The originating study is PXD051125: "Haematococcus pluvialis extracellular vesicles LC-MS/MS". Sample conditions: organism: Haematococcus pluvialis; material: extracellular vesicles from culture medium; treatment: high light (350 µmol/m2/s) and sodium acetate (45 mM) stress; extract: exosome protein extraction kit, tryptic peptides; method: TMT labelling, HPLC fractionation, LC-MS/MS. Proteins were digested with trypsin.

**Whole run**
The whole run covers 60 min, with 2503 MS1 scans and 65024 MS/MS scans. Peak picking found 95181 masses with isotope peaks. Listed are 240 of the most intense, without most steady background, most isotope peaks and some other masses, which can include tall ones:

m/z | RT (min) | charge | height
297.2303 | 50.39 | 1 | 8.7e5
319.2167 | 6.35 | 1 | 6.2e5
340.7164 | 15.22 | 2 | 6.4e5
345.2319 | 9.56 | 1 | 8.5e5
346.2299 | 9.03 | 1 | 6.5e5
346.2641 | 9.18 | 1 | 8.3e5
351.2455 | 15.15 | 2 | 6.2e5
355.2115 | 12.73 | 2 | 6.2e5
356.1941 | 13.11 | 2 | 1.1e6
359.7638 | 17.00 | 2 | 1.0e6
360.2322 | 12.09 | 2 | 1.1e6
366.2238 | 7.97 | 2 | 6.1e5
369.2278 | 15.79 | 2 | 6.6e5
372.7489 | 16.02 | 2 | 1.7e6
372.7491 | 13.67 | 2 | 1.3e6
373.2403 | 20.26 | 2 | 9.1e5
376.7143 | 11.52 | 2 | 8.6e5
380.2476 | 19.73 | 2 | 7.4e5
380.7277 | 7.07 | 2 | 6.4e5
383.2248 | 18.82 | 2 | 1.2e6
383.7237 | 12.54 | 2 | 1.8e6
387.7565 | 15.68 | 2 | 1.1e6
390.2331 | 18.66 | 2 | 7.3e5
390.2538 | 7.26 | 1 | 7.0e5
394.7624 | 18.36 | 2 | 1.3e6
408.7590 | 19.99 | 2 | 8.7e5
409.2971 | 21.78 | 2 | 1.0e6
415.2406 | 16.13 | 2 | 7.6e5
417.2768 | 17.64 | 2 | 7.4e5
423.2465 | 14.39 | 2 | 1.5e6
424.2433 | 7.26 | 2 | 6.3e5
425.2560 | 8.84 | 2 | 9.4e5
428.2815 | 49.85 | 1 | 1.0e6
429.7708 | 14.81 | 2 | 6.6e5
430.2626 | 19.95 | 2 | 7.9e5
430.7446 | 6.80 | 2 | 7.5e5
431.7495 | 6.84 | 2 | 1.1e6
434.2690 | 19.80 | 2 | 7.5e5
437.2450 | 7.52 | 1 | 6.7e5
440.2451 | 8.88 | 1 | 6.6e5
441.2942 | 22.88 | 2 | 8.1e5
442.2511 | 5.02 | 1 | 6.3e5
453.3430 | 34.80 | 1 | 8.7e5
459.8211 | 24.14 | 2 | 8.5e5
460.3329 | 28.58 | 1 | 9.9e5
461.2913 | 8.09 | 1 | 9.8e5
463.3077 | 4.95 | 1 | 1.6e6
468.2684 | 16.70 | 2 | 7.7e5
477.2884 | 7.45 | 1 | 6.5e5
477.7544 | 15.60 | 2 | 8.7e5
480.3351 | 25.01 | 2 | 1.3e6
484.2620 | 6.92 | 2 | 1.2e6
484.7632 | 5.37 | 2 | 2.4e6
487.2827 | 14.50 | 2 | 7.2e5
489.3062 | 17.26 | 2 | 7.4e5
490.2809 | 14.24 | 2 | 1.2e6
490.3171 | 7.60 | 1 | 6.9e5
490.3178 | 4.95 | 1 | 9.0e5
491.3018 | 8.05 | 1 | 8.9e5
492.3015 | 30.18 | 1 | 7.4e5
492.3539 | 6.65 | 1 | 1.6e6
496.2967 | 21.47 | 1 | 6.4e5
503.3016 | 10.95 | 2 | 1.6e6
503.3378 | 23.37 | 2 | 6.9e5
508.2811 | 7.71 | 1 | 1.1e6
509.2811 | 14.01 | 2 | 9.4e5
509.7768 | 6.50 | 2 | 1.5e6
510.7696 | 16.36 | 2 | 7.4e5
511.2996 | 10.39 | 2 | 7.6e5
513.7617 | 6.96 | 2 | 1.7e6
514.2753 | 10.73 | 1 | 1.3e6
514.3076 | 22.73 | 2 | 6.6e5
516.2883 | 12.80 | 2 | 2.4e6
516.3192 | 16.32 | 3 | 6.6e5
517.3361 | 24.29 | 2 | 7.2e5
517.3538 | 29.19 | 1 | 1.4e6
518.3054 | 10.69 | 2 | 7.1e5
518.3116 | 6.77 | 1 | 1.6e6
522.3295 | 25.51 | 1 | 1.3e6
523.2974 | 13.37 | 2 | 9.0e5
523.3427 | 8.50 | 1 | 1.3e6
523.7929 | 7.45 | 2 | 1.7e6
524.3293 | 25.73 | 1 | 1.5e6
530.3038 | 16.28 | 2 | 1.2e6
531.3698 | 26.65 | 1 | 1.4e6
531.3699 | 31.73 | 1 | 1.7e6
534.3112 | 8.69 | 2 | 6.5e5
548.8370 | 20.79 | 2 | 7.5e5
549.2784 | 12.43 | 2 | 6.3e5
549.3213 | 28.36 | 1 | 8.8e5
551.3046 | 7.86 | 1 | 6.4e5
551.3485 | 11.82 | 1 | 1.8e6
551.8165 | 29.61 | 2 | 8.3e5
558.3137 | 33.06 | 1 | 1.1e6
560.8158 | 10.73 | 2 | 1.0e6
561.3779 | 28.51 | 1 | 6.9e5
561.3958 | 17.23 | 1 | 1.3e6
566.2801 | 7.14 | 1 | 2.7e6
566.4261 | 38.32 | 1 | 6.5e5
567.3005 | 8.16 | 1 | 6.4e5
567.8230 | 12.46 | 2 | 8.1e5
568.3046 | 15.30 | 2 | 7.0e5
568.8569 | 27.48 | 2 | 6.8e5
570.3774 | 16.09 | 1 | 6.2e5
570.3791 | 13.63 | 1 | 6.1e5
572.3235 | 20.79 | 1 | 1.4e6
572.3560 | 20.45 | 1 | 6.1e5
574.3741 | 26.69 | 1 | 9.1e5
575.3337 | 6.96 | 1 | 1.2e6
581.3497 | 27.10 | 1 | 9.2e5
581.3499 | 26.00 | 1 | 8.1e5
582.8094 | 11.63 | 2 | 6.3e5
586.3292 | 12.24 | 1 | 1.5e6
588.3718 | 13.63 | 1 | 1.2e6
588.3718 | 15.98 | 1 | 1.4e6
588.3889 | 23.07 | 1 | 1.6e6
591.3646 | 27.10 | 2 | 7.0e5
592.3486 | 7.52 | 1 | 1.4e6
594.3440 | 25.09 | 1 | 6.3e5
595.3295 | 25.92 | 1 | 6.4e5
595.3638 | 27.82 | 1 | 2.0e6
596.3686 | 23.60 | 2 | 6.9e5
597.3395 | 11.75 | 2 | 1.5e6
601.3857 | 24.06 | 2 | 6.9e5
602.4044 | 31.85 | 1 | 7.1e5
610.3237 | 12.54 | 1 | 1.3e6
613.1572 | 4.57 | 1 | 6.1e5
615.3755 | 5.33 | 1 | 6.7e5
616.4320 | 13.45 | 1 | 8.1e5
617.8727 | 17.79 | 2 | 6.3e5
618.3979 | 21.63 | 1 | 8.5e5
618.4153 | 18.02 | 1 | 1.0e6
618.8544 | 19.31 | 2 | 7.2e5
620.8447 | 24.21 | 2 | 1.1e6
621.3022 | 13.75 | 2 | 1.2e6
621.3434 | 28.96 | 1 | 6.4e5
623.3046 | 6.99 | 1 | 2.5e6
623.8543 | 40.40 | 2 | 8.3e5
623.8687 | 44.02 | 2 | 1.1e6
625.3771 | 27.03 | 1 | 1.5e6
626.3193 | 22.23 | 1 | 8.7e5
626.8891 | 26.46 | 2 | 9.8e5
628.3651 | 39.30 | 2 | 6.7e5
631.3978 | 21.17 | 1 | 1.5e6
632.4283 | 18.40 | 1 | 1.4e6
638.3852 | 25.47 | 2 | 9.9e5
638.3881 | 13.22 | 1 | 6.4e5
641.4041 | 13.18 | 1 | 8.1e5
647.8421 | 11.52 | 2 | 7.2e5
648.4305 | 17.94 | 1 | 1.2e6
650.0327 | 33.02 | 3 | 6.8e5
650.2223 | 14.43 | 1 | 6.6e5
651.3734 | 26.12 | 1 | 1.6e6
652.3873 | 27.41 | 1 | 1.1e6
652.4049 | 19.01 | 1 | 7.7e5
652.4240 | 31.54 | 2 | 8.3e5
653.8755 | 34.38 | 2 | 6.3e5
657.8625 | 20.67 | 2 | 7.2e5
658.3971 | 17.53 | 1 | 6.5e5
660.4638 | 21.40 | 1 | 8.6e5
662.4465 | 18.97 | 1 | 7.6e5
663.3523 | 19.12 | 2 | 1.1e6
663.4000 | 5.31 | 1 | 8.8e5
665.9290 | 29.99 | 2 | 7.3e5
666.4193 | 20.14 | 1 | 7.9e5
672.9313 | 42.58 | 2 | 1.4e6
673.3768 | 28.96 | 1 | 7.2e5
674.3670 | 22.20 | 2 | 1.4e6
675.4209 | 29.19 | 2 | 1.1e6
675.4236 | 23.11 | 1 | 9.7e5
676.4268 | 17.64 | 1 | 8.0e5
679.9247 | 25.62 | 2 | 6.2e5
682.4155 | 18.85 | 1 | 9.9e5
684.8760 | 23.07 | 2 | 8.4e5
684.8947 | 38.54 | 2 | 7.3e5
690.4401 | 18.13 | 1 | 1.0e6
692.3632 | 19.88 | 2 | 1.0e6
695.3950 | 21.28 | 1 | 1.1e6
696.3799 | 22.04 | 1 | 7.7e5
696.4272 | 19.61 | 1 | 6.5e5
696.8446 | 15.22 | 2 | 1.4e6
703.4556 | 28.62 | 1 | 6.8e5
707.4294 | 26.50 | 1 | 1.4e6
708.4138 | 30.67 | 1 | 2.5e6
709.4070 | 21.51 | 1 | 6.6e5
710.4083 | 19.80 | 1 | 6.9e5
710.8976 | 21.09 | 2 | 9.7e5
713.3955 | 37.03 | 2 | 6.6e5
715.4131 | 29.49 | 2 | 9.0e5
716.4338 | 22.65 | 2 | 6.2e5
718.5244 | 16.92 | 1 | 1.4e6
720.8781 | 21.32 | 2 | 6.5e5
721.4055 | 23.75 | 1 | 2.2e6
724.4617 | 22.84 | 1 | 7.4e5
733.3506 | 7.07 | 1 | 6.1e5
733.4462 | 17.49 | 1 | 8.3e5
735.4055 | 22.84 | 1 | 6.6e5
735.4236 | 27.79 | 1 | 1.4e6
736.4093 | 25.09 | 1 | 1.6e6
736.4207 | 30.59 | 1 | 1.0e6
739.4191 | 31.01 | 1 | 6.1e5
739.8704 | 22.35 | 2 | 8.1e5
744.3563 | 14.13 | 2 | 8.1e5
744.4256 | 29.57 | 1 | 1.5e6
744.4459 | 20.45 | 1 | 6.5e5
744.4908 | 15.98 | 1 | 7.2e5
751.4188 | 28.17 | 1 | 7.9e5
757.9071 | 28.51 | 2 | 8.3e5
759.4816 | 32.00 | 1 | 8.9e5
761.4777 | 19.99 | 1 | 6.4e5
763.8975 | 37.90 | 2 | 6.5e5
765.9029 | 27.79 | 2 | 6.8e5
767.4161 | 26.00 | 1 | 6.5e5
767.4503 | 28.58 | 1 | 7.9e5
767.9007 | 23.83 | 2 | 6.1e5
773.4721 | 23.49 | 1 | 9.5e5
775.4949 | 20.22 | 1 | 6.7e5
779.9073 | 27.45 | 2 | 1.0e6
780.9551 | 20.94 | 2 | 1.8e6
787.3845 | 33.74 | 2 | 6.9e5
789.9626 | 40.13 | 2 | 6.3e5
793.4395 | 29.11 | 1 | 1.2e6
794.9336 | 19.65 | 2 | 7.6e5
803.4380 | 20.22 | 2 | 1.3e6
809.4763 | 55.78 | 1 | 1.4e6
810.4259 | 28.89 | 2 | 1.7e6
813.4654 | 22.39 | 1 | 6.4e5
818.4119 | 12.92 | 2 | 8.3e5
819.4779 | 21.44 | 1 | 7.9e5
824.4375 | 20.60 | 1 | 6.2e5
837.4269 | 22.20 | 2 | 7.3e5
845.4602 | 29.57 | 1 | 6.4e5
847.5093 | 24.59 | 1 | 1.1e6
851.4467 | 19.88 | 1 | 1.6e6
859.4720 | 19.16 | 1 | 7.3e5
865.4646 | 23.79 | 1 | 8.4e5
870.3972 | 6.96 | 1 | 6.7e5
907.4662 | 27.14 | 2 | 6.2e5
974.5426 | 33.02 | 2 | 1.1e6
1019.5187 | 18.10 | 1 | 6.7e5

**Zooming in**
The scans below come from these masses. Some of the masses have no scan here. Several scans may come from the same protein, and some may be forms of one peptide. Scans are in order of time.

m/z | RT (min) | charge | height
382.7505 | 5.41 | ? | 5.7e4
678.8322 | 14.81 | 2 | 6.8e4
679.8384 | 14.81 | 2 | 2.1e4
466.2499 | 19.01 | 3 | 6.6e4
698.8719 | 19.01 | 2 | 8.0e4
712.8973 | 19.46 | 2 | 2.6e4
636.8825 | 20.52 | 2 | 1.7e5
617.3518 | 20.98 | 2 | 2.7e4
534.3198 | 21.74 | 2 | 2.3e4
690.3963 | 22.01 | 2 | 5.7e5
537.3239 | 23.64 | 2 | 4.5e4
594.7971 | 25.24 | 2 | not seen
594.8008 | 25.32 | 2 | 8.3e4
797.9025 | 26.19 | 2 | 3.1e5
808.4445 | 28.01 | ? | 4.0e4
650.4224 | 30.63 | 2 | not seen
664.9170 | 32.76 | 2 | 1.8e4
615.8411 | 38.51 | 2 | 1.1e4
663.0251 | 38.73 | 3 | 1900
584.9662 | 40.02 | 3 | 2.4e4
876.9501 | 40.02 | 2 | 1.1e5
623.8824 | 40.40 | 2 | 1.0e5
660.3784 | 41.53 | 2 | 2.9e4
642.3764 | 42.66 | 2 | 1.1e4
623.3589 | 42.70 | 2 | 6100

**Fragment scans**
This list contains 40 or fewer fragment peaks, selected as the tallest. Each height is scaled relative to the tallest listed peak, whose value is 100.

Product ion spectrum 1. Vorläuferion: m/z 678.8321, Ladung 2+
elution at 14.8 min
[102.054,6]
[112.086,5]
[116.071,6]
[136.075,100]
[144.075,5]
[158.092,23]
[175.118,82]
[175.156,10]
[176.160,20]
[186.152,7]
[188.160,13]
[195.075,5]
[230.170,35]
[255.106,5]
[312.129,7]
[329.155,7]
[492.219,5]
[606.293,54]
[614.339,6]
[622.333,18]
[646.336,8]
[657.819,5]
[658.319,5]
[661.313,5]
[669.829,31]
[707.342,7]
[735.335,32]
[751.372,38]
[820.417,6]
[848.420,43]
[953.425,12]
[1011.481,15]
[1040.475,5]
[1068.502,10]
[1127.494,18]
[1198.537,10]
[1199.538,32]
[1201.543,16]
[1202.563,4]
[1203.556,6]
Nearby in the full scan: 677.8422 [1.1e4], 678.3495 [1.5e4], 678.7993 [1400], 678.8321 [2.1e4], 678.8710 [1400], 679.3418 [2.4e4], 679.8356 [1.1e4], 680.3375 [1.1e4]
What it could be:
- (tmt)-SSSDELYGNR, high, 99%
Explained peaks: 136.08 [Y immonium], 175.12 [y_1], 606.29 [b_4], 848.42 [b_6], 751.37 [y_6], 230.17 [tag ion], 735.34 [b_5], 669.83 [precursor-H2O++], 158.09 [y_1-NH3], 622.33 [y_5], 1011.48 [b_7], 953.43 [y_8], 1068.50 [b_8], 329.16 [y_3-NH3], 707.34 [a_5], 102.05 [E immonium], 492.22 [y_4-NH3], 112.09 [R-NH3 immonium]

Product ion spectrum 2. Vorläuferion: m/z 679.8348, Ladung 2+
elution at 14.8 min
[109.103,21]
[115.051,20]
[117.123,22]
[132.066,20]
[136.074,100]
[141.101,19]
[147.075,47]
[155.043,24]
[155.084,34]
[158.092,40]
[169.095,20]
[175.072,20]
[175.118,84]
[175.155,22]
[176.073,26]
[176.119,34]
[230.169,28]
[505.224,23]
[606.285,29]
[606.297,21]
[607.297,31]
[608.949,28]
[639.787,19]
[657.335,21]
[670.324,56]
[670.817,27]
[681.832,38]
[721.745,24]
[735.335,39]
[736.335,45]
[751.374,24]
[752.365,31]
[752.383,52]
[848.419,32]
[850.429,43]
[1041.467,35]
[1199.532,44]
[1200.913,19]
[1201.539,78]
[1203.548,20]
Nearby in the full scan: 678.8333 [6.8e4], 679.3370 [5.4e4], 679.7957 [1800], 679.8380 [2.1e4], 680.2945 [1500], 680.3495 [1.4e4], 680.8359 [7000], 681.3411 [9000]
What it could be:
- (tmt)-SSSDELYGNR selected as M+2, medium, 70%
- something else, very low, 30%
Explained peaks: 136.07 [Y immonium], 175.12 [y_1], 670.32 [precursor-NH3++], 752.38 [y_6 13C], 736.34 [b_5 13C], 158.09 [y_1-NH3], 735.34 [b_5], 848.42 [b_6], 607.30 [b_4 13C], 230.17 [tag ion], 751.37 [y_6], 606.30 [b_4]

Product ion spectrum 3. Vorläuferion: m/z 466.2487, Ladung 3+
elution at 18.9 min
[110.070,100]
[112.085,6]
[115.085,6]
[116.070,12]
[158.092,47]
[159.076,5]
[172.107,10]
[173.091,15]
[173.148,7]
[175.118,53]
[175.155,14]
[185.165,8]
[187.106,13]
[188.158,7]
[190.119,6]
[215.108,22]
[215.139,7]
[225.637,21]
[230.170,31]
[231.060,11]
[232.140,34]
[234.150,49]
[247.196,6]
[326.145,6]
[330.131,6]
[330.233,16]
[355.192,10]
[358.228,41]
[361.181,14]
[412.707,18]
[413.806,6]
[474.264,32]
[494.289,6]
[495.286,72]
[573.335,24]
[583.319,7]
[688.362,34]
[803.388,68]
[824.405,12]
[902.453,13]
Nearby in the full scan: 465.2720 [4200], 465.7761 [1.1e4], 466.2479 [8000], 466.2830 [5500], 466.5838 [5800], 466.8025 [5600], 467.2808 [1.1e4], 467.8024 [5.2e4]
What it could be:
- (tmt)-QHVDDVLEGR, high, 99%
Explained peaks: 110.07 [H immonium], 495.29 [b_2], 803.39 [y_7], 175.12 [y_1], 158.09 [y_1-NH3], 358.23 [b_1], 232.14 [y_2], 688.36 [y_6], 474.26 [y_4], 230.17 [tag ion], 573.34 [y_5], 412.71 [b_5++], 330.23 [a_1], 361.18 [y_3], 902.45 [y_8], 824.41 [b_5], 231.06 [internal-DD], 355.19 [b_4++], 330.13 [internal-VDD]

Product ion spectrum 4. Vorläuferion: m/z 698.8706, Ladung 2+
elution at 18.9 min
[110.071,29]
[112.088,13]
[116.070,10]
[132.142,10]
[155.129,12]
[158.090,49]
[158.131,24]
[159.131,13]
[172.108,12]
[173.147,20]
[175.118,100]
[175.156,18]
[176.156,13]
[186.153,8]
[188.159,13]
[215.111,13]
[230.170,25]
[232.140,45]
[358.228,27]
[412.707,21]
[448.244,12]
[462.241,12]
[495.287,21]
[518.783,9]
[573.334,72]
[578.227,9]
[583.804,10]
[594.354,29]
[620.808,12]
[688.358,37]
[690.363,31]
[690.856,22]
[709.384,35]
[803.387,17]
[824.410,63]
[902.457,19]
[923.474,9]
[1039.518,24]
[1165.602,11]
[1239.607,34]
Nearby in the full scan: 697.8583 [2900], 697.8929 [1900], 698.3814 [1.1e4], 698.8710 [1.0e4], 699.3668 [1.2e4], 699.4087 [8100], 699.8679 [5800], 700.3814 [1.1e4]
Same neutral mass as scan 3, in a different charge state and at about the same time. Shared peaks include scan 3's b_5, b_5++, y_1, y_2, y_5, y_6, y_7 and y_8.
What it could be:
- (tmt)-QHVDDVLEGR, high, 99%
Explained peaks: 175.12 [y_1], 573.33 [y_5], 824.41 [b_5], 158.09 [y_1-NH3], 232.14 [y_2], 688.36 [y_6], 709.38 [b_4], 690.36 [precursor-NH3++], 110.07 [H immonium], 594.35 [b_3], 358.23 [b_1], 230.17 [tag ion], 1039.52 [y_9], 495.29 [b_2], 412.71 [b_5++], 902.46 [y_8], 803.39 [y_7], 112.09 [R-NH3 immonium], 215.11 [y_2-NH3], 462.24 [b_6++], 1165.60 [b_8], 923.47 [b_6], 518.78 [b_7++]

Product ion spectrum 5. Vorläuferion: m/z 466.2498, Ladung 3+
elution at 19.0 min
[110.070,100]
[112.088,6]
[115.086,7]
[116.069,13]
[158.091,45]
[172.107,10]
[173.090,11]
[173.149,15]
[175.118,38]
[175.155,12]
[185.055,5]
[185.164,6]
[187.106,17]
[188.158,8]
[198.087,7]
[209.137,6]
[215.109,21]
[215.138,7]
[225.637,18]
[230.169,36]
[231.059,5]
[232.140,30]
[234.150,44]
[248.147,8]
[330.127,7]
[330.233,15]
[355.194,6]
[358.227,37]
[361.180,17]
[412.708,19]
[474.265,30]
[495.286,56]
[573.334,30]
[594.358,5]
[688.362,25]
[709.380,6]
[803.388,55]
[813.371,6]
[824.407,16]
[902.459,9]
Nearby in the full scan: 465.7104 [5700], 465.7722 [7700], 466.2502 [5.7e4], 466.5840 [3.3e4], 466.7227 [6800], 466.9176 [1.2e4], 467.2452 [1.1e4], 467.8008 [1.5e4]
The same neutral mass as scan 4, in a different charge state and at about the same time. Shared peaks include that scan's b_5, b_5++, y_1, y_2, y_5, y_6, y_7 and y_8.
What it could be:
- (tmt)-QHVDDVLEGR, high, 99%
Explained peaks: 110.07 [H immonium], 495.29 [b_2], 803.39 [y_7], 158.09 [y_1-NH3], 175.12 [y_1], 358.23 [b_1], 230.17 [tag ion], 474.27 [y_4], 232.14 [y_2], 573.33 [y_5], 688.36 [y_6], 412.71 [b_5++], 361.18 [y_3], 824.41 [b_5], 330.23 [a_1], 902.46 [y_8], 248.15 [b_2++], 330.13 [internal-VDD], 355.19 [b_4++], 112.09 [R-NH3 immonium], 709.38 [b_4], 231.06 [internal-DD], 594.36 [b_3]

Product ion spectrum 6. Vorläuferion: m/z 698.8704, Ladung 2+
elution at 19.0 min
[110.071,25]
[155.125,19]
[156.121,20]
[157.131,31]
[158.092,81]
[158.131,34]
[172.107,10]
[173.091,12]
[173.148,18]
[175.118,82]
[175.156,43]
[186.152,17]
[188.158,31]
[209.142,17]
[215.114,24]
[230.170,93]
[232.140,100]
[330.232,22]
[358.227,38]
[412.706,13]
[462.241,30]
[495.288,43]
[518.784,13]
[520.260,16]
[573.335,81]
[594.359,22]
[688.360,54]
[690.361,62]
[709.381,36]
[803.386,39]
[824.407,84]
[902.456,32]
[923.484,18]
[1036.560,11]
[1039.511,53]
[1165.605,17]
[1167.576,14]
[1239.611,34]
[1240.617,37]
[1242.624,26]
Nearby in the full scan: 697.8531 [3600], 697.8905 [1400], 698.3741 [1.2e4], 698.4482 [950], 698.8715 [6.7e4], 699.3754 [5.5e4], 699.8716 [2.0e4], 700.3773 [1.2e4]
Same precursor as scan 4 and at about the same time. Shared peaks include that scan's b_8, y_1, y_2, y_5, y_6, y_7, y_8 and y_9.
What it could be:
- (tmt)-QHVDDVLEGR, high, 99%
Explained peaks: 232.14 [y_2], 230.17 [tag ion], 824.41 [b_5], 175.12 [y_1], 158.09 [y_1-NH3], 573.34 [y_5], 690.36 [precursor-NH3++], 688.36 [y_6], 1039.51 [y_9], 495.29 [b_2], 803.39 [y_7], 358.23 [b_1], 709.38 [b_4], 902.46 [y_8], 462.24 [b_6++], 110.07 [H immonium], 215.11 [y_2-NH3], 594.36 [b_3], 330.23 [a_1], 923.48 [b_6], 1165.61 [b_8], 520.26 [y_9++], 412.71 [b_5++], 518.78 [b_7++], 1036.56 [b_7]

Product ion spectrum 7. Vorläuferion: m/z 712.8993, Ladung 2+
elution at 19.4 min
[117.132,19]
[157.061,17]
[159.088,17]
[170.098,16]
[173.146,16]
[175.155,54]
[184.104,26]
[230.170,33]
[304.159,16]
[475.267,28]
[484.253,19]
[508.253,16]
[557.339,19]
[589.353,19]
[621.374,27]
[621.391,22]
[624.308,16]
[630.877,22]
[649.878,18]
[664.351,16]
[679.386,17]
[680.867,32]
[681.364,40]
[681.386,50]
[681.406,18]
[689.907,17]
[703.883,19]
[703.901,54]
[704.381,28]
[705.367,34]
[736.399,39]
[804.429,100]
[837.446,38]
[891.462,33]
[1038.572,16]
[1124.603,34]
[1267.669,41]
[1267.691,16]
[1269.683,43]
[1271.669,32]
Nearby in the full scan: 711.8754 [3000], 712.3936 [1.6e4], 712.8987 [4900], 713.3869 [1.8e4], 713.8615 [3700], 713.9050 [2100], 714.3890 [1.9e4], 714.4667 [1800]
What it could be:
- (tmt)-ASSLTDSASK(tmt), high, 99%
Explained peaks: 804.43 [b_6], 703.90 [precursor-H2O++], 736.40 [y_5], 837.45 [y_6], 1124.60 [y_9], 891.46 [b_7], 230.17 [tag ion], 704.38 [precursor-NH3++], 475.27 [b_3], 621.37 [y_4]

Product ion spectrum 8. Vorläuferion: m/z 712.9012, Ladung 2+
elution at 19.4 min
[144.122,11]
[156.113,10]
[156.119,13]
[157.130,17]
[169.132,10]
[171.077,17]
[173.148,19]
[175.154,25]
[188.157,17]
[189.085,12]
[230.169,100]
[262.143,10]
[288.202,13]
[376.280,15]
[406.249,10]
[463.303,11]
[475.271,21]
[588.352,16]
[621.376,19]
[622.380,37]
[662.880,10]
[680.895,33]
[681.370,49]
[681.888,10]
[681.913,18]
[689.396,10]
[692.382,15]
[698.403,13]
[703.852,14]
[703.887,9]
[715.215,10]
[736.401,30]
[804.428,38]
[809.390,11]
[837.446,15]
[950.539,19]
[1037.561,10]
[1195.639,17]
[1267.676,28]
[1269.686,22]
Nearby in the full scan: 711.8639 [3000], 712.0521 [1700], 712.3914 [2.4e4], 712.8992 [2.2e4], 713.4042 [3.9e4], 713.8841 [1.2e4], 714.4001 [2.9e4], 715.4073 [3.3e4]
Same precursor as scan 7 and at about the same time. The peaks in common include scan 7's b_3, b_6, y_4, y_5 and y_6.
What it could be:
- (tmt)-ASSLTDSASK(tmt), high, 99%
Explained peaks: 230.17 [tag ion], 804.43 [b_6], 736.40 [y_5], 475.27 [b_3], 621.38 [y_4], 950.54 [y_7], 588.35 [b_4], 837.45 [y_6], 376.28 [y_1], 463.30 [y_2], 1037.56 [y_8], 689.40 [b_5], 703.89 [precursor-H2O++]

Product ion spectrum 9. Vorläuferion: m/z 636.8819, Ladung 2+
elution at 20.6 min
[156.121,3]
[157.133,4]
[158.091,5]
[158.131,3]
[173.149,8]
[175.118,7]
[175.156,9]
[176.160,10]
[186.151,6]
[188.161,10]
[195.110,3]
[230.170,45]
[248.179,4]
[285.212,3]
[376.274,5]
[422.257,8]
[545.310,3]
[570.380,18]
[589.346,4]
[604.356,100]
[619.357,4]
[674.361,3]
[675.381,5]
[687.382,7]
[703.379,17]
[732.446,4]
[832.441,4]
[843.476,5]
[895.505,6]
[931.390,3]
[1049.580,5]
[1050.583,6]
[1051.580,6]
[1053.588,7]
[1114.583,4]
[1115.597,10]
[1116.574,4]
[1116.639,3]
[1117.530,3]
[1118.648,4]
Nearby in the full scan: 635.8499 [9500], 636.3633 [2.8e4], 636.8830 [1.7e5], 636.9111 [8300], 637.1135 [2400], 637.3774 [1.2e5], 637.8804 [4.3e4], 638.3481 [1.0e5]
What it could be:
- (tmt)-SLSGEPPK(tmt), fairly high, 90%
Explained peaks: 230.17 [tag ion], 570.38 [y_3], 703.38 [b_5], 843.48 [y_6], 376.27 [y_1]

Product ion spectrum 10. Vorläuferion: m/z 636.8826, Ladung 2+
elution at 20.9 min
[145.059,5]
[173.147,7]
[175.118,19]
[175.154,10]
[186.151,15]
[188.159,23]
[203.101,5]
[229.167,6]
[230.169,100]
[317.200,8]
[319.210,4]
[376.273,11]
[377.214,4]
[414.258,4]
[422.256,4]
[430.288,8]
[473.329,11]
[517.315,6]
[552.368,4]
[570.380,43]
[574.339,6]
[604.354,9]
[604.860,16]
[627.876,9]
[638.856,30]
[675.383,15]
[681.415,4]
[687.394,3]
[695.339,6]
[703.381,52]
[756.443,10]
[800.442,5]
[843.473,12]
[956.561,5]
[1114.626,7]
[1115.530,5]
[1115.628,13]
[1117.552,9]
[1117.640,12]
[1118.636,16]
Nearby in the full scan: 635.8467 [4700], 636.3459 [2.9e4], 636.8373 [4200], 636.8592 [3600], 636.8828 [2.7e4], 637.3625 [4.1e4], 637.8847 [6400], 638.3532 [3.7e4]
Same precursor as scan 9 and at about the same time. The peaks in common include scan 9's b_5, y_1, y_3 and y_6.
What it could be:
- (tmt)-SLSGEPPK(tmt), high, 99%
Explained peaks: 230.17 [tag ion], 703.38 [b_5], 570.38 [y_3], 675.38 [a_5], 843.47 [y_6], 376.27 [y_1], 473.33 [y_2], 756.44 [y_5], 627.88 [precursor-H2O++], 317.20 [b_1], 430.29 [b_2], 517.32 [b_3], 574.34 [b_4], 800.44 [b_6], 956.56 [y_7], 681.42 [y_4-H2O], 552.37 [y_3-H2O]

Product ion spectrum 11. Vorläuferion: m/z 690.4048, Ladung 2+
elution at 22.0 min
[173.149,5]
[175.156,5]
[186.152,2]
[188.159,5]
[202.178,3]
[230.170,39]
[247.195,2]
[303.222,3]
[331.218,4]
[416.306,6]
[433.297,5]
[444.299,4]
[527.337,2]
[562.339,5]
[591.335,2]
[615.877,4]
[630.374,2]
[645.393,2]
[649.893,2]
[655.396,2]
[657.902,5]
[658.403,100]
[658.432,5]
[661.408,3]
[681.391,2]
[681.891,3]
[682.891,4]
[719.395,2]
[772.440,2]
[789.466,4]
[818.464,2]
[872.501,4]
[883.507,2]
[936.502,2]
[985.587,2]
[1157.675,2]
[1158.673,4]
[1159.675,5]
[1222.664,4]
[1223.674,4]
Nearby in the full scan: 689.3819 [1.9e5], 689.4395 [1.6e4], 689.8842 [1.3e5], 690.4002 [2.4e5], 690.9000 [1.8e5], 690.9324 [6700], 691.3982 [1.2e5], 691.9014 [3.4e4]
What it could be:
- (tmt)-TIM(ox)QVEGK(tmt), high, 99%
Explained peaks: 658.40 [precursor-CH4SO++], 230.17 [tag ion], 416.31 [a_2], 562.34 [y_3], 433.30 [y_2], 331.22 [b_1], 444.30 [b_2], 789.47 [y_5], 872.50 [y_6-CH4SO], 661.41 [y_4], 681.89 [precursor-NH3++], 303.22 [a_1], 936.50 [y_6], 681.39 [precursor-H2O++], 883.51 [b_6-CH4SO], 818.46 [b_5], 719.40 [b_4], 655.40 [b_4-CH4SO], 985.59 [y_7-CH4SO], 772.44 [y_5-NH3], 591.34 [b_3], 527.34 [b_3-CH4SO]

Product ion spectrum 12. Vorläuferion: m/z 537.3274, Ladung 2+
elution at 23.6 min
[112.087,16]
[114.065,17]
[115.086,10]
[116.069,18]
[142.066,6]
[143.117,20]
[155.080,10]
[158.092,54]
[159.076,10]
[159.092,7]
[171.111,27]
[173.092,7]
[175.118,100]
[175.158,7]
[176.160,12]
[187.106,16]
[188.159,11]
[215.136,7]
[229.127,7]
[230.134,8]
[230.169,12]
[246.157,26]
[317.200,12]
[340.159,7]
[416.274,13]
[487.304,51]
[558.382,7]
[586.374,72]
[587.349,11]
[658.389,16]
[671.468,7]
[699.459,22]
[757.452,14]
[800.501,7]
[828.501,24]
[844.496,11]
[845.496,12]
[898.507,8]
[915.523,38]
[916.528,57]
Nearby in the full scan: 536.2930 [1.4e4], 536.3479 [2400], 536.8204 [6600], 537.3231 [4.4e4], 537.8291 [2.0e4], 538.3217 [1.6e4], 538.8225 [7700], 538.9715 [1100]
What it could be:
- (tmt)-SVAVIEAR, high, 99%
Explained peaks: 175.12 [y_1], 586.37 [b_4], 158.09 [y_1-NH3], 487.30 [b_3], 171.11 [internal-VA], 246.16 [y_2], 828.50 [b_6], 699.46 [b_5], 143.12 [internal-VA-CO], 658.39 [y_6], 112.09 [R-NH3 immonium], 757.45 [y_7], 416.27 [b_2], 317.20 [b_1], 230.17 [tag ion], 587.35 [y_5], 800.50 [a_6], 671.47 [a_5], 229.13 [y_2-NH3], 558.38 [a_4]

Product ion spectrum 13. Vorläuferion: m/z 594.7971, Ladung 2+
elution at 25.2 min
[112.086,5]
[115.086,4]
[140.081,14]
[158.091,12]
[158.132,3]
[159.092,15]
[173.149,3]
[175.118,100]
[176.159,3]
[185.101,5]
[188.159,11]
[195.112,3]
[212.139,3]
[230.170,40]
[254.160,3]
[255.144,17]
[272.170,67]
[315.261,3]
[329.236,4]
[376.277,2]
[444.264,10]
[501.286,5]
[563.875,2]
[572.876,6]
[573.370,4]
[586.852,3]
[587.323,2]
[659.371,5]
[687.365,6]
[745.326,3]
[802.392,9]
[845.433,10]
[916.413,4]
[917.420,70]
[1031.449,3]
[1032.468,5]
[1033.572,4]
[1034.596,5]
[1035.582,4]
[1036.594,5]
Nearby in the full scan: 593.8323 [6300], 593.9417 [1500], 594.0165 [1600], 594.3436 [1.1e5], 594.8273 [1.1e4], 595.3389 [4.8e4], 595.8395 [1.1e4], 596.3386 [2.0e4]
What it could be:
- (tmt)-VDGWDDPR, high, 99%
Explained peaks: 175.12 [y_1], 917.42 [b_6], 272.17 [y_2], 230.17 [tag ion], 255.14 [y_2-NH3], 159.09 [W immonium], 158.09 [y_1-NH3], 444.26 [b_2], 802.39 [b_5], 687.37 [b_4], 112.09 [R-NH3 immonium], 659.37 [a_4], 501.29 [b_3], 329.24 [b_1], 745.33 [y_6], 254.16 [y_2-H2O]

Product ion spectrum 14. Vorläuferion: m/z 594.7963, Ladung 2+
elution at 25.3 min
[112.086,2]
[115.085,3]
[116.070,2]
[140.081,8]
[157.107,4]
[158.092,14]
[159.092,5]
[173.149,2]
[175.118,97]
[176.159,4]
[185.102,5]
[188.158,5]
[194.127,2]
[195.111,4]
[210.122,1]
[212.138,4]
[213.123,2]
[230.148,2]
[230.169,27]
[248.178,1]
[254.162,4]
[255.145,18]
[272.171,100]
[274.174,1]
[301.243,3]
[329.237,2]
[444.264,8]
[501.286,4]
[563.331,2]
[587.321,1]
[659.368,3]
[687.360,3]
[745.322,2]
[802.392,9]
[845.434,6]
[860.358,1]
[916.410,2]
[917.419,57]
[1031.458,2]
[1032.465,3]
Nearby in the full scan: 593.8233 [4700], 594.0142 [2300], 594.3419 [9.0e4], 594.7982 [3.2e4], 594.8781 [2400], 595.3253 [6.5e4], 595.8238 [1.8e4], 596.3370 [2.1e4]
The same precursor as scan 13 and at about the same time. Recurring here: scan 13's b_2, b_3, b_4, b_5, b_6, y_1, y_2 and y_6.
What it could be:
- (tmt)-VDGWDDPR, high, 99%
Explained peaks: 272.17 [y_2], 175.12 [y_1], 917.42 [b_6], 230.17 [tag ion], 255.15 [y_2-NH3], 158.09 [y_1-NH3], 802.39 [b_5], 444.26 [b_2], 159.09 [W immonium], 254.16 [y_2-H2O], 501.29 [b_3], 157.11 [y_1-H2O], 687.36 [b_4], 301.24 [a_1], 659.37 [a_4], 329.24 [b_1], 112.09 [R-NH3 immonium], 745.32 [y_6], 860.36 [y_7]

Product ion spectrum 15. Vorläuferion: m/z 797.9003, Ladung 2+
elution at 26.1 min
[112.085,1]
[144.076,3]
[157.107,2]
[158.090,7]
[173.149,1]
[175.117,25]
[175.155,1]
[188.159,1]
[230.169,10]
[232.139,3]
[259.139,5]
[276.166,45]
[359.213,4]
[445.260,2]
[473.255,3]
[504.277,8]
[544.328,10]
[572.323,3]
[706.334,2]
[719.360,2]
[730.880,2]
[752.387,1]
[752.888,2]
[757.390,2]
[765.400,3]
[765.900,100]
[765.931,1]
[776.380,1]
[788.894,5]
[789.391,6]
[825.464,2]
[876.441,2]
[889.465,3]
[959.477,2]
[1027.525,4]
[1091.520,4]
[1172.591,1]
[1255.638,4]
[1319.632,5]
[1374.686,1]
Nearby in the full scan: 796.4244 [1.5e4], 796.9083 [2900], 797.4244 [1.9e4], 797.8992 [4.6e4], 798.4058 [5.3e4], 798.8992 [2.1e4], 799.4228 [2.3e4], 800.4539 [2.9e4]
What it could be:
- (tmt)-ENVM(ox)GISDLDTR, high, 99%
Explained peaks: 765.90 [precursor-CH4SO++], 276.17 [y_2], 175.12 [y_1], 544.33 [a_3], 230.17 [tag ion], 504.28 [y_4], 158.09 [y_1-NH3], 789.39 [precursor-NH3++], 788.89 [precursor-H2O++], 1319.63 [b_10], 259.14 [y_2-NH3], 1255.64 [b_10-CH4SO], 1027.53 [b_8-CH4SO], 359.21 [b_1], 1091.52 [b_8], 473.26 [b_2], 572.32 [b_3], 889.47 [b_6], 719.36 [b_4], 706.33 [y_6], 825.46 [b_6-CH4SO], 157.11 [y_1-H2O], 876.44 [y_8], 959.48 [b_7-NH3], 445.26 [a_2], 776.38 [b_5], 112.09 [R-NH3 immonium], 1172.59 [y_11-CH4SO]

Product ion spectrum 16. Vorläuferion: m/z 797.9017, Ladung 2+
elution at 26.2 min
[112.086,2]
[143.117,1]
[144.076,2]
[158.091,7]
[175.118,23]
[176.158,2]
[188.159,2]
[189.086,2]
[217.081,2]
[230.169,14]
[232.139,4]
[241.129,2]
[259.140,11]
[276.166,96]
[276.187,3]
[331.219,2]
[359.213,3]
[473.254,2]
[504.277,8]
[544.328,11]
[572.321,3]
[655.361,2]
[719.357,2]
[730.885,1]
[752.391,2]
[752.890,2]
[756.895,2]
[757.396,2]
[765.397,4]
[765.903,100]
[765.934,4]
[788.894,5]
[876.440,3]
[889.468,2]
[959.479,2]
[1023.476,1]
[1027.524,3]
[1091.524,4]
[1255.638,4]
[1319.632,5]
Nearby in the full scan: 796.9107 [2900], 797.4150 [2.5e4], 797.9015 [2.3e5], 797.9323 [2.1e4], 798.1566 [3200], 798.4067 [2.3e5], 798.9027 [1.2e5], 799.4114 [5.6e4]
The same precursor as scan 15 and at about the same time. Recurring here: that scan's b_4, b_6, b_8, b_10, y_1, y_2, y_4 and y_8.
What it could be:
- (tmt)-ENVM(ox)GISDLDTR, high, 99%
Explained peaks: 765.90 [precursor-CH4SO++], 276.17 [y_2], 175.12 [y_1], 230.17 [tag ion], 259.14 [y_2-NH3], 544.33 [a_3], 504.28 [y_4], 158.09 [y_1-NH3], 788.89 [precursor-H2O++], 1319.63 [b_10], 1091.52 [b_8], 1255.64 [b_10-CH4SO], 572.32 [b_3], 1027.52 [b_8-CH4SO], 359.21 [b_1], 876.44 [y_8], 473.25 [b_2], 719.36 [b_4], 331.22 [a_1], 889.47 [b_6], 112.09 [R-NH3 immonium], 189.09 [internal-DT-CO], 655.36 [b_4-CH4SO], 217.08 [internal-DT], 959.48 [y_9-CH4SO], 1023.48 [y_9]

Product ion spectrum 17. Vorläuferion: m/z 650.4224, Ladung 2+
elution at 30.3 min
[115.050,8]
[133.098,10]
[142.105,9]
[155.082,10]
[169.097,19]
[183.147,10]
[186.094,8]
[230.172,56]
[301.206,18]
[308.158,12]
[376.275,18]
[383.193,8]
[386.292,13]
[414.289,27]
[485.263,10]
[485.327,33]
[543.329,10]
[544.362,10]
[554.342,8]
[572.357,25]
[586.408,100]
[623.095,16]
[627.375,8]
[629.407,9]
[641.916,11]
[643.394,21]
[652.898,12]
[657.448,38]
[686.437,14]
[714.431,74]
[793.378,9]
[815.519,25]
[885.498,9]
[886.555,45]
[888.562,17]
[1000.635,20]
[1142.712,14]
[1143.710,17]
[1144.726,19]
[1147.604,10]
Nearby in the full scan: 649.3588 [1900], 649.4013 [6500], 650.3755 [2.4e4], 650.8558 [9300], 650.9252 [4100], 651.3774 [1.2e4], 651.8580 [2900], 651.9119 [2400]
What it could be:
- (tmt)-AIASAAPLK(tmt), high, 99%
Explained peaks: 586.41 [y_3], 714.43 [b_6], 230.17 [tag ion], 886.56 [y_7], 657.45 [y_4], 485.33 [b_3], 414.29 [b_2], 815.52 [y_6], 572.36 [b_4], 643.39 [b_5], 169.10 [internal-AP], 301.21 [b_1], 376.28 [y_1], 686.44 [a_6], 386.29 [a_2], 544.36 [a_4], 554.34 [b_4-H2O]

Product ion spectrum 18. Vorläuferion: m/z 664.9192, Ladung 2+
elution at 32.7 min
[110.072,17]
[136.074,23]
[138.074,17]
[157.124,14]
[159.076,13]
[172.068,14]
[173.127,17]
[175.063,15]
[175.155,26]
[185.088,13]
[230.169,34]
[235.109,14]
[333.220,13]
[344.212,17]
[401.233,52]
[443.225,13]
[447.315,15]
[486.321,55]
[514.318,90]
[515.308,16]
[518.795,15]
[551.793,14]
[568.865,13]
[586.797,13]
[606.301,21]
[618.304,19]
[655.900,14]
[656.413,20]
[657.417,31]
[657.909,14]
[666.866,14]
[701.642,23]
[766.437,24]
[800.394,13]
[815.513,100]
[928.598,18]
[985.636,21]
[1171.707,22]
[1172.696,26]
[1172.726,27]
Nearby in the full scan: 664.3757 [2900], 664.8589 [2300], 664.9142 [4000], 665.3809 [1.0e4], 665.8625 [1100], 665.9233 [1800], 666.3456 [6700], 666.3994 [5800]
What it could be:
- (tmt)-NGLPSLAAK(tmt), fairly high, 90%
Explained peaks: 815.51 [y_6], 514.32 [b_3], 486.32 [a_3], 401.23 [b_2], 230.17 [tag ion], 985.64 [y_8], 656.41 [precursor-NH3++], 928.60 [y_7], 344.21 [b_1], 447.32 [y_2]

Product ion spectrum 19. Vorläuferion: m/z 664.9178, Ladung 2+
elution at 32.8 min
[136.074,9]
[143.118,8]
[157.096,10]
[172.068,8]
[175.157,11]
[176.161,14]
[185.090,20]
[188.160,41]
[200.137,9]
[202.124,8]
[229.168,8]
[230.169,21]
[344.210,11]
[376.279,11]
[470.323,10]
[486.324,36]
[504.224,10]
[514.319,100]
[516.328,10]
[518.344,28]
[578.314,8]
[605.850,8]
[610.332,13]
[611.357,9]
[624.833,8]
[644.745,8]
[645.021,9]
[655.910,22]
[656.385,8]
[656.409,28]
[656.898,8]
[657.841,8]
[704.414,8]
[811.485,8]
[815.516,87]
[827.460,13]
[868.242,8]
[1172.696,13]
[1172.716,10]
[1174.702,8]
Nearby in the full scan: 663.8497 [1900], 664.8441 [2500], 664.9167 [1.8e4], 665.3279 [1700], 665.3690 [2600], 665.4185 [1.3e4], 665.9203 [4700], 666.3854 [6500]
Same precursor as scan 18 and at about the same time. Shared peaks include that scan's b_1, b_3 and y_6.
What it could be:
- (tmt)-NGLPSLAAK(tmt), fairly high, 90%
Explained peaks: 514.32 [b_3], 815.52 [y_6], 486.32 [a_3], 518.34 [y_3], 656.41 [precursor-NH3++], 655.91 [precursor-H2O++], 230.17 [tag ion], 185.09 [internal-PS], 376.28 [y_1], 344.21 [b_1], 157.10 [internal-PS-CO], 811.49 [b_6]

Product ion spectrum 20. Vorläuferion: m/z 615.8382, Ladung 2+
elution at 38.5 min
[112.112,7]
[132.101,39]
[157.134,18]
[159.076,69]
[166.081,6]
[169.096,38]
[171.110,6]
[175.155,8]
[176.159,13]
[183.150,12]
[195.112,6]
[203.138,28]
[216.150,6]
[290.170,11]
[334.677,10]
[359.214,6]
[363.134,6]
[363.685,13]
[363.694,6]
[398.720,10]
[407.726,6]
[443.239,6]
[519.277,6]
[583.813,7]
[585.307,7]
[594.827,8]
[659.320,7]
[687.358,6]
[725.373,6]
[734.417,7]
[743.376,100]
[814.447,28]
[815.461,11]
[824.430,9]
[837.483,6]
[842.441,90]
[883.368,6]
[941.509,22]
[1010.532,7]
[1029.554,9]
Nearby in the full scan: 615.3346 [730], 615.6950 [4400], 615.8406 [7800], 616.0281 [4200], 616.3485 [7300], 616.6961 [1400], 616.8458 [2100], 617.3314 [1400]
What it could be:
- (tmt)-EPETGVVSAL, high, 99%
Explained peaks: 743.38 [b_5], 842.44 [b_6], 159.08 [internal-TG], 132.10 [y_1], 203.14 [y_2], 814.45 [a_6], 941.51 [b_7], 290.17 [y_3], 824.43 [b_6-H2O], 585.31 [b_3], 1010.53 [b_8-H2O], 359.21 [b_1]

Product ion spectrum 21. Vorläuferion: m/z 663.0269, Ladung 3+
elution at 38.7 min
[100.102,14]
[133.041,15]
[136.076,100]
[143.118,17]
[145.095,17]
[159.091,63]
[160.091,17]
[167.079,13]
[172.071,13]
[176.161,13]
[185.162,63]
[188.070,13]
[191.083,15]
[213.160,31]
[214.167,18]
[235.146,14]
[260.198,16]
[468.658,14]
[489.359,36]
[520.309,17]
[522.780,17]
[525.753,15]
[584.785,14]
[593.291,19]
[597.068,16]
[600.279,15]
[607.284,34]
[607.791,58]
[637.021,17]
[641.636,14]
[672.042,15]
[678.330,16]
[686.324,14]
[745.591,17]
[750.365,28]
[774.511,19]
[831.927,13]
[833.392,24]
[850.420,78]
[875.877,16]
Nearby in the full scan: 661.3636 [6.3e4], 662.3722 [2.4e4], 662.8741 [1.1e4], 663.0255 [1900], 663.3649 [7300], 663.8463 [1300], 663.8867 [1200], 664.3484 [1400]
What it could be: no reliable match

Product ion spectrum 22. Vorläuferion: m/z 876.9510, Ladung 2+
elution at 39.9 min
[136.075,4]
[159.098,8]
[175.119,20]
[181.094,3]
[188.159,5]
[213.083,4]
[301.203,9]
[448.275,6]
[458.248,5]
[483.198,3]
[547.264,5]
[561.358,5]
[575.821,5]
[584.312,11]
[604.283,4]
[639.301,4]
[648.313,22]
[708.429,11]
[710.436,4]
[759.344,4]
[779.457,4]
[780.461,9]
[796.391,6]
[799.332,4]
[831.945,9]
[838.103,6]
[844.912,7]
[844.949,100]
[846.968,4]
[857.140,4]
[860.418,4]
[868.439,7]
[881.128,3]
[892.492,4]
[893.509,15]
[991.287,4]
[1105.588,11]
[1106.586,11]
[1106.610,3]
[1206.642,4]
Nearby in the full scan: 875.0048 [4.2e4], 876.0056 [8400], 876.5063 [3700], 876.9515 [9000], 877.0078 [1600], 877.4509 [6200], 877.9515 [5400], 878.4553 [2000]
What it could be:
- (tmt)-AFIFANPDTPM(ox)QR, high, 99%
Explained peaks: 844.95 [precursor-CH4SO++], 648.31 [y_5], 175.12 [y_1], 893.51 [b_6], 1106.59 [b_8 13C], 584.31 [y_5-CH4SO], 708.43 [b_4], 1105.59 [b_8], 301.20 [b_1], 868.44 [precursor-NH3++], 448.28 [b_2], 796.39 [y_7-CH4SO], 561.36 [b_3], 547.26 [y_4], 1206.64 [b_9], 779.46 [b_5]

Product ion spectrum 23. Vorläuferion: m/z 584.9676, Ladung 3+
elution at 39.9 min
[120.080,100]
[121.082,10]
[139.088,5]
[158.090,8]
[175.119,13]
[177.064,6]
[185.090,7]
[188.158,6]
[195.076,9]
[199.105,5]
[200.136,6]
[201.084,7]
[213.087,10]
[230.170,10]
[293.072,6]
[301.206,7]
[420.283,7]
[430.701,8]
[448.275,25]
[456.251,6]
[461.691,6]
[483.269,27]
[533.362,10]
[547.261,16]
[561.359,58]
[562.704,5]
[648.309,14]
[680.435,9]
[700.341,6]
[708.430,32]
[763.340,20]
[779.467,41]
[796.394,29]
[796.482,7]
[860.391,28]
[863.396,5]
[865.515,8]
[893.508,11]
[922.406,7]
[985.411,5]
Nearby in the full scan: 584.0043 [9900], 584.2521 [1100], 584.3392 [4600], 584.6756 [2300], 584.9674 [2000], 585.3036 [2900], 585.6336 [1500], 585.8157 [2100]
Same neutral mass as scan 22, in a different charge state and at about the same time. Recurring here: that scan's b_2, b_3, b_4, b_5, b_6, y_1, y_4 and y_5.
What it could be:
- (tmt)-AFIFANPDTPM(ox)QR, high, 99%
Explained peaks: 120.08 [F immonium], 561.36 [b_3], 779.47 [b_5], 708.43 [b_4], 796.39 [y_7-CH4SO], 860.39 [y_7], 483.27 [y_4-CH4SO], 448.28 [b_2], 763.34 [y_6], 547.26 [y_4], 648.31 [y_5], 175.12 [y_1], 893.51 [b_6], 230.17 [tag ion], 121.08 [F immonium 13C], 213.09 [internal-PD], 533.36 [a_3], 680.44 [a_4], 430.70 [y_7++], 865.52 [a_6], 158.09 [y_1-NH3], 301.21 [b_1], 185.09 [internal-PD-CO], 420.28 [a_2]

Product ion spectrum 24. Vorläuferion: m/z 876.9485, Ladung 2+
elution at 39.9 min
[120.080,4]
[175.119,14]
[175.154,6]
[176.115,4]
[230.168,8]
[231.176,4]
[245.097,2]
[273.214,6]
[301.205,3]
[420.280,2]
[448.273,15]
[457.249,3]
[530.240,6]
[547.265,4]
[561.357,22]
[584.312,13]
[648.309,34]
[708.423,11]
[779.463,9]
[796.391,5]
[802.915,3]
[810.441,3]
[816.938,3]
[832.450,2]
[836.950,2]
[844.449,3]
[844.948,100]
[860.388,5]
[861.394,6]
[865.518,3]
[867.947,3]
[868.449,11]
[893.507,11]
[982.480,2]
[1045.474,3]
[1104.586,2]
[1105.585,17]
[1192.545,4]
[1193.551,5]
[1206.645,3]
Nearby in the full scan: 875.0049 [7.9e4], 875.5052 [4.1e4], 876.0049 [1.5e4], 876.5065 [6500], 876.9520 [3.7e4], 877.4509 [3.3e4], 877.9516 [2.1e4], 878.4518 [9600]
Same neutral mass as scan 23, in a different charge state and at about the same time. Recurring here: that scan's b_3, b_4, b_5, b_6, y_1, y_4, y_5 and y_7.
What it could be:
- (tmt)-AFIFANPDTPM(ox)QR, high, 99%
Explained peaks: 844.95 [precursor-CH4SO++], 648.31 [y_5], 561.36 [b_3], 1105.59 [b_8], 448.27 [b_2], 175.12 [y_1], 584.31 [y_5-CH4SO], 708.42 [b_4], 893.51 [b_6], 868.45 [precursor-NH3++], 779.46 [b_5], 230.17 [tag ion], 530.24 [y_4-NH3], 273.21 [a_1], 861.39 [y_7 13C], 860.39 [y_7], 796.39 [y_7-CH4SO], 1193.55 [y_10 13C], 1192.55 [y_10], 120.08 [F immonium], 547.27 [y_4], 1206.65 [b_9], 867.95 [precursor-H2O++], 1045.47 [y_9], 301.21 [b_1], 420.28 [a_2], 245.10 [internal-PM(ox)]

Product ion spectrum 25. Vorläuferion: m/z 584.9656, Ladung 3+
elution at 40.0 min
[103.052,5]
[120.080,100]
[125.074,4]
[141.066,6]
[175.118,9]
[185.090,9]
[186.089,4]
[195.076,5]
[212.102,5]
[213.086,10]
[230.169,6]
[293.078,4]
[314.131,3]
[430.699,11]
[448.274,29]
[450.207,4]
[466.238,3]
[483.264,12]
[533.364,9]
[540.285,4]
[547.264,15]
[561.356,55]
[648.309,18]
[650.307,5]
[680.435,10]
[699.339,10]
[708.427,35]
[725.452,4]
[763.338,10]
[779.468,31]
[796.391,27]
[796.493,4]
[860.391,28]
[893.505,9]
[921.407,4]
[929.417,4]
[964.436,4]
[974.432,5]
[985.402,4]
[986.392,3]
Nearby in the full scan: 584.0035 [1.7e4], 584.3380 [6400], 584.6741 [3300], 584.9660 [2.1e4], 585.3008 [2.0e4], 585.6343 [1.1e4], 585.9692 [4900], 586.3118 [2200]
Same precursor as scan 23 and at about the same time. Shared peaks include scan 23's b_5, b_6, y_1, y_4, y_5, y_6, y_7 and y_7++.
What it could be:
- (tmt)-AFIFANPDTPM(ox)QR, high, 99%
Explained peaks: 120.08 [F immonium], 561.36 [b_3], 708.43 [b_4], 779.47 [b_5], 448.27 [b_2], 860.39 [y_7], 796.39 [y_7-CH4SO], 648.31 [y_5], 547.26 [y_4], 483.26 [y_4-CH4SO], 430.70 [y_7++], 680.44 [a_4], 699.34 [y_6-CH4SO], 763.34 [y_6], 213.09 [internal-PD], 185.09 [internal-PD-CO], 533.36 [a_3], 893.51 [b_6], 175.12 [y_1], 230.17 [tag ion], 974.43 [y_8], 212.10 [internal-NP], 450.21 [y_3], 186.09 [internal-AN], 314.13 [internal-PDT]

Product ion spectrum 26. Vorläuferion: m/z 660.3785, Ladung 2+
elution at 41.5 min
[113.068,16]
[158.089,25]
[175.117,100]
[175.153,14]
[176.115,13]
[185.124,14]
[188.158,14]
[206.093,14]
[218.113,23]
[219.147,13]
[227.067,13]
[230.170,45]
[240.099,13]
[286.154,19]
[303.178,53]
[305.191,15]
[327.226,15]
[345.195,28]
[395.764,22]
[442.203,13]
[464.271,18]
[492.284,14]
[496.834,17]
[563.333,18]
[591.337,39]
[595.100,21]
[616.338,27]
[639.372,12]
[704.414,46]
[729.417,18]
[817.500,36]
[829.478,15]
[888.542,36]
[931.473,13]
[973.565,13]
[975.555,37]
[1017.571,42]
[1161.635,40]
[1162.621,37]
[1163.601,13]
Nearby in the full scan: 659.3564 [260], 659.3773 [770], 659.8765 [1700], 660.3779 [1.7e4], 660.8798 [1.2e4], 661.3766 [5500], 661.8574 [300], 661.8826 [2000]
What it could be:
- (tmt)-DFVLLAEQR, high, 99%
Explained peaks: 175.12 [y_1], 303.18 [y_2], 704.41 [b_4], 230.17 [tag ion], 1017.57 [b_7], 591.34 [b_3], 975.56 [y_8], 817.50 [b_5], 888.54 [b_6], 345.20 [b_1], 616.34 [y_5], 158.09 [y_1-NH3], 286.15 [y_2-NH3], 563.33 [a_3], 729.42 [y_6], 464.27 [a_2]

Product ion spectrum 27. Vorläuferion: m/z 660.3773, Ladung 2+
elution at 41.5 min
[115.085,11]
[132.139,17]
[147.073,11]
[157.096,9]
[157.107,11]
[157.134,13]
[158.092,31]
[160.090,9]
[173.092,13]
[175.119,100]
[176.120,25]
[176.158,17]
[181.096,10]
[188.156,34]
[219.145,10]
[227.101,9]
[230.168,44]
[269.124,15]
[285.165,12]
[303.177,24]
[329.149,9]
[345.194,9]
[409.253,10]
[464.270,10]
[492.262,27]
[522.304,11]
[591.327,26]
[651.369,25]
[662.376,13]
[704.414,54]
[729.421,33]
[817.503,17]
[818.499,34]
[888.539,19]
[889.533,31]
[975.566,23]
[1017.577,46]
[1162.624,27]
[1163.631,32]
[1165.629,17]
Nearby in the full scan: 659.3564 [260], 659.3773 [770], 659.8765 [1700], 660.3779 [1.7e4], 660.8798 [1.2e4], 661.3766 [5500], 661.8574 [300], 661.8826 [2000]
Same precursor as scan 26 and at about the same time. Shared peaks include that scan's b_4, b_5, b_6, b_7, y_1, y_2, y_6 and y_8.
What it could be:
- (tmt)-DFVLLAEQR, high, 99%
Explained peaks: 175.12 [y_1], 704.41 [b_4], 1017.58 [b_7], 230.17 [tag ion], 729.42 [y_6], 158.09 [y_1-NH3], 492.26 [b_2], 591.33 [b_3], 176.12 [y_1 13C], 651.37 [precursor-H2O++], 303.18 [y_2], 975.57 [y_8], 888.54 [b_6], 817.50 [b_5], 285.17 [y_2-H2O], 157.11 [y_1-H2O], 464.27 [a_2], 345.19 [b_1]

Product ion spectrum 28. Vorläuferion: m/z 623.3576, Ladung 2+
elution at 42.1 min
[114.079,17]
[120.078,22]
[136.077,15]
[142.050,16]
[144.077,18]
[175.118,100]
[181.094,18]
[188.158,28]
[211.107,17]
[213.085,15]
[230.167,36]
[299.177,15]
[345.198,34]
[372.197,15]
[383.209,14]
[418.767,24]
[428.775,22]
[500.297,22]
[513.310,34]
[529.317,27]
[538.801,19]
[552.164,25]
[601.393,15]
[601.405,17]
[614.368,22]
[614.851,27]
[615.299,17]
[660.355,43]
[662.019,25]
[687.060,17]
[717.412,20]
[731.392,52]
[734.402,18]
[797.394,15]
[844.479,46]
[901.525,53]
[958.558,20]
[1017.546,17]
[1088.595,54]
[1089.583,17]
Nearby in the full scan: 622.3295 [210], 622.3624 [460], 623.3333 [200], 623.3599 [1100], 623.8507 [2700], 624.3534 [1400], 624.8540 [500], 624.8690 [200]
What it could be:
- (tmt)-DLAMALINR, medium, 65%
- something else, very low, 35%
Explained peaks: 175.12 [y_1], 901.53 [y_8], 731.39 [b_5], 844.48 [b_6], 660.36 [b_4], 345.20 [b_1], 529.32 [b_3], 614.85 [precursor-NH3++], 717.41 [y_6]

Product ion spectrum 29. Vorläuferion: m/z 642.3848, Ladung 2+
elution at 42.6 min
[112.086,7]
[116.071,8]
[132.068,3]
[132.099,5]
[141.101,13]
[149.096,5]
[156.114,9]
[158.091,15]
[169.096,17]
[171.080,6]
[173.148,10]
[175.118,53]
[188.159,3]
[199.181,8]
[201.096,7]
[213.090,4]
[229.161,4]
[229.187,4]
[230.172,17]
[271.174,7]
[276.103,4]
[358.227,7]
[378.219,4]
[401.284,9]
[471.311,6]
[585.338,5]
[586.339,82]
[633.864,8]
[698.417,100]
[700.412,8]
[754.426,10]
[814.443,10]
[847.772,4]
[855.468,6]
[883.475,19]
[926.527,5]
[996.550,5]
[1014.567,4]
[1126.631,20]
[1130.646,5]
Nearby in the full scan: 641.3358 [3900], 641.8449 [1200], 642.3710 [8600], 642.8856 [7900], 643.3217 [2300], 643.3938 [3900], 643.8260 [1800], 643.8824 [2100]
What it could be:
- (tmt)-QLDPAELLR, fairly high, 90%
Explained peaks: 698.42 [y_6], 586.34 [b_3], 175.12 [y_1], 883.48 [b_6], 169.10 [internal-PA], 158.09 [y_1-NH3], 141.10 [internal-PA-CO], 754.43 [b_5], 401.28 [y_3], 633.86 [precursor-NH3++], 271.17 [y_2-NH3], 358.23 [b_1], 112.09 [R-NH3 immonium], 471.31 [b_2], 996.55 [b_7], 926.53 [y_8]

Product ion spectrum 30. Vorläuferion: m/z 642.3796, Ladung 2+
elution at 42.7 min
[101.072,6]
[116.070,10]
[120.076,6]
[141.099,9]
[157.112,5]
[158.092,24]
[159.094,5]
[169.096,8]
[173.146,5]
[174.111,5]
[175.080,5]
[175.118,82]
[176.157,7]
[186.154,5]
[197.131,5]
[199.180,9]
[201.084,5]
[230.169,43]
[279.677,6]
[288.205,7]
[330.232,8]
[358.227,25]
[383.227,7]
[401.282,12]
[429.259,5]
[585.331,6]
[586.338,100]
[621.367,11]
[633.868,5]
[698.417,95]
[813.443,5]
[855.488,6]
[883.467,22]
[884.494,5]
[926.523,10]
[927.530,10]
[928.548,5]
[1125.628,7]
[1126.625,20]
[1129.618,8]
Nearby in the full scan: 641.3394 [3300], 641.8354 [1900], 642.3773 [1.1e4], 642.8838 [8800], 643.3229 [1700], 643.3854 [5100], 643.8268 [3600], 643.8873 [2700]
The same precursor as scan 29 and at about the same time. Recurring here: that scan's b_1, b_3, b_6, y_1, y_3, y_6 and y_8.
What it could be:
- (tmt)-QLDPAELLR, high, 99%
Explained peaks: 586.34 [b_3], 698.42 [y_6], 175.12 [y_1], 230.17 [tag ion], 358.23 [b_1], 158.09 [y_1-NH3], 883.47 [b_6], 401.28 [y_3], 927.53 [y_8 13C], 926.52 [y_8], 169.10 [internal-PA], 330.23 [a_1], 288.21 [y_2], 159.09 [y_1-NH3 13C], 633.87 [precursor-NH3++], 201.08 [internal-AE], 813.44 [y_7]

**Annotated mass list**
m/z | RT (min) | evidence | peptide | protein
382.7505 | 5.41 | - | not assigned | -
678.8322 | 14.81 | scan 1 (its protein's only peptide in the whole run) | (tmt)-SSSDELYGNR | GH10 domain-containing protein (A0A699YEZ6) (rests on one peptide)
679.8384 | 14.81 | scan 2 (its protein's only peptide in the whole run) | (tmt)-SSSDELYGNR selected as M+2 (uncertain) | GH10 domain-containing protein (A0A699YEZ6), if the peptide is right (rests on one peptide)
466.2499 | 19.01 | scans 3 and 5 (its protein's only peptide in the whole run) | (tmt)-QHVDDVLEGR | eIF-3-epsilon (A0A699ZYV4) (rests on one peptide)
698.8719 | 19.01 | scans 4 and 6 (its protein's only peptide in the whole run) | (tmt)-QHVDDVLEGR | eIF-3-epsilon (A0A699ZYV4) (rests on one peptide)
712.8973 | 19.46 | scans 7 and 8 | (tmt)-ASSLTDSASK(tmt) | guanylate cyclase (A0A699YHW8)
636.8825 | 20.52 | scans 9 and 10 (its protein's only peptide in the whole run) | (tmt)-SLSGEPPK(tmt) | Vacuolar proton pump subunit B (A0A6A0A3P2) (rests on one peptide)
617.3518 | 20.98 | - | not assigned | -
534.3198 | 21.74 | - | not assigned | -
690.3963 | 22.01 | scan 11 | (tmt)-TIM(ox)QVEGK(tmt) | a variant or close relative of Mitochondrial carrier protein (A0A699ZI74)
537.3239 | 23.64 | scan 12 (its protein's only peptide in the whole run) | (tmt)-SVAVIEAR | Rieske domain-containing protein (A0A699ZA88) (rests on one peptide)
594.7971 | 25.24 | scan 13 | (tmt)-VDGWDDPR | glutamate--tRNA ligase (A0A699Y9Q9)
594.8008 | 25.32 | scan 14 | (tmt)-VDGWDDPR | glutamate--tRNA ligase (A0A699Y9Q9)
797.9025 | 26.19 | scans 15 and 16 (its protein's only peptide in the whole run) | (tmt)-ENVM(ox)GISDLDTR | carbamoyl-phosphate synthase (glutamine-hydrolyzing) (A0A699ZS66) (rests on one peptide)
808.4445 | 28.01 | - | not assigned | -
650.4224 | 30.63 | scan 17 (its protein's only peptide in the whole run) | (tmt)-AIASAAPLK(tmt) | Protein kinase domain-containing protein (A0A699YMU4) (rests on one peptide)
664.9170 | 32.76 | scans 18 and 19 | (tmt)-NGLPSLAAK(tmt) | Mitochondrial carrier protein (A0A699ZI74)
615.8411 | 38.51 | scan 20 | (tmt)-EPETGVVSAL | glutamate--tRNA ligase (A0A699Y9Q9)
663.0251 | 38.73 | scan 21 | not assigned | -
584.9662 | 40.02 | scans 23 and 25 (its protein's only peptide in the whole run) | (tmt)-AFIFANPDTPM(ox)QR | Neutral ceramidase (A0A6A0AHQ7) (rests on one peptide)
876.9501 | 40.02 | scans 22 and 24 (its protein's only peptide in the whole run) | (tmt)-AFIFANPDTPM(ox)QR | Neutral ceramidase (A0A6A0AHQ7) (rests on one peptide)
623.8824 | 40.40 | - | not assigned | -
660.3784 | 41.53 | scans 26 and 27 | (tmt)-DFVLLAEQR | guanylate cyclase (A0A699YHW8)
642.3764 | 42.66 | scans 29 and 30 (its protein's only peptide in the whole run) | (tmt)-QLDPAELLR | BACK domain-containing protein (A0A699YQM5) (rests on one peptide)
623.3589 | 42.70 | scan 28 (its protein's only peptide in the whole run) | (tmt)-DLAMALINR (uncertain) | SAM-dependent MTase RsmB/NOP-type domain-containing protein (A0A699ZM76), if the peptide is right (rests on one peptide)

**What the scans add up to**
- Scans 7, 8, 26 and 27: 2 peptides of guanylate cyclase (HaLaN_04986, A0A699YHW8, Haematococcus lacustris). These scans cover residues 19-27 and 191-200 of its 338 residues.
- Scans 11, 18 and 19: 2 peptides of Mitochondrial carrier protein (HaLaN_15380, A0A699ZI74, Haematococcus lacustris) or of its close relatives.
- Scans 13, 14 and 20: 2 peptides of glutamate--tRNA ligase (HaLaN_01660, A0A699Y9Q9, Haematococcus lacustris). These scans cover residues 109-116 and 246-255 of its 369 residues.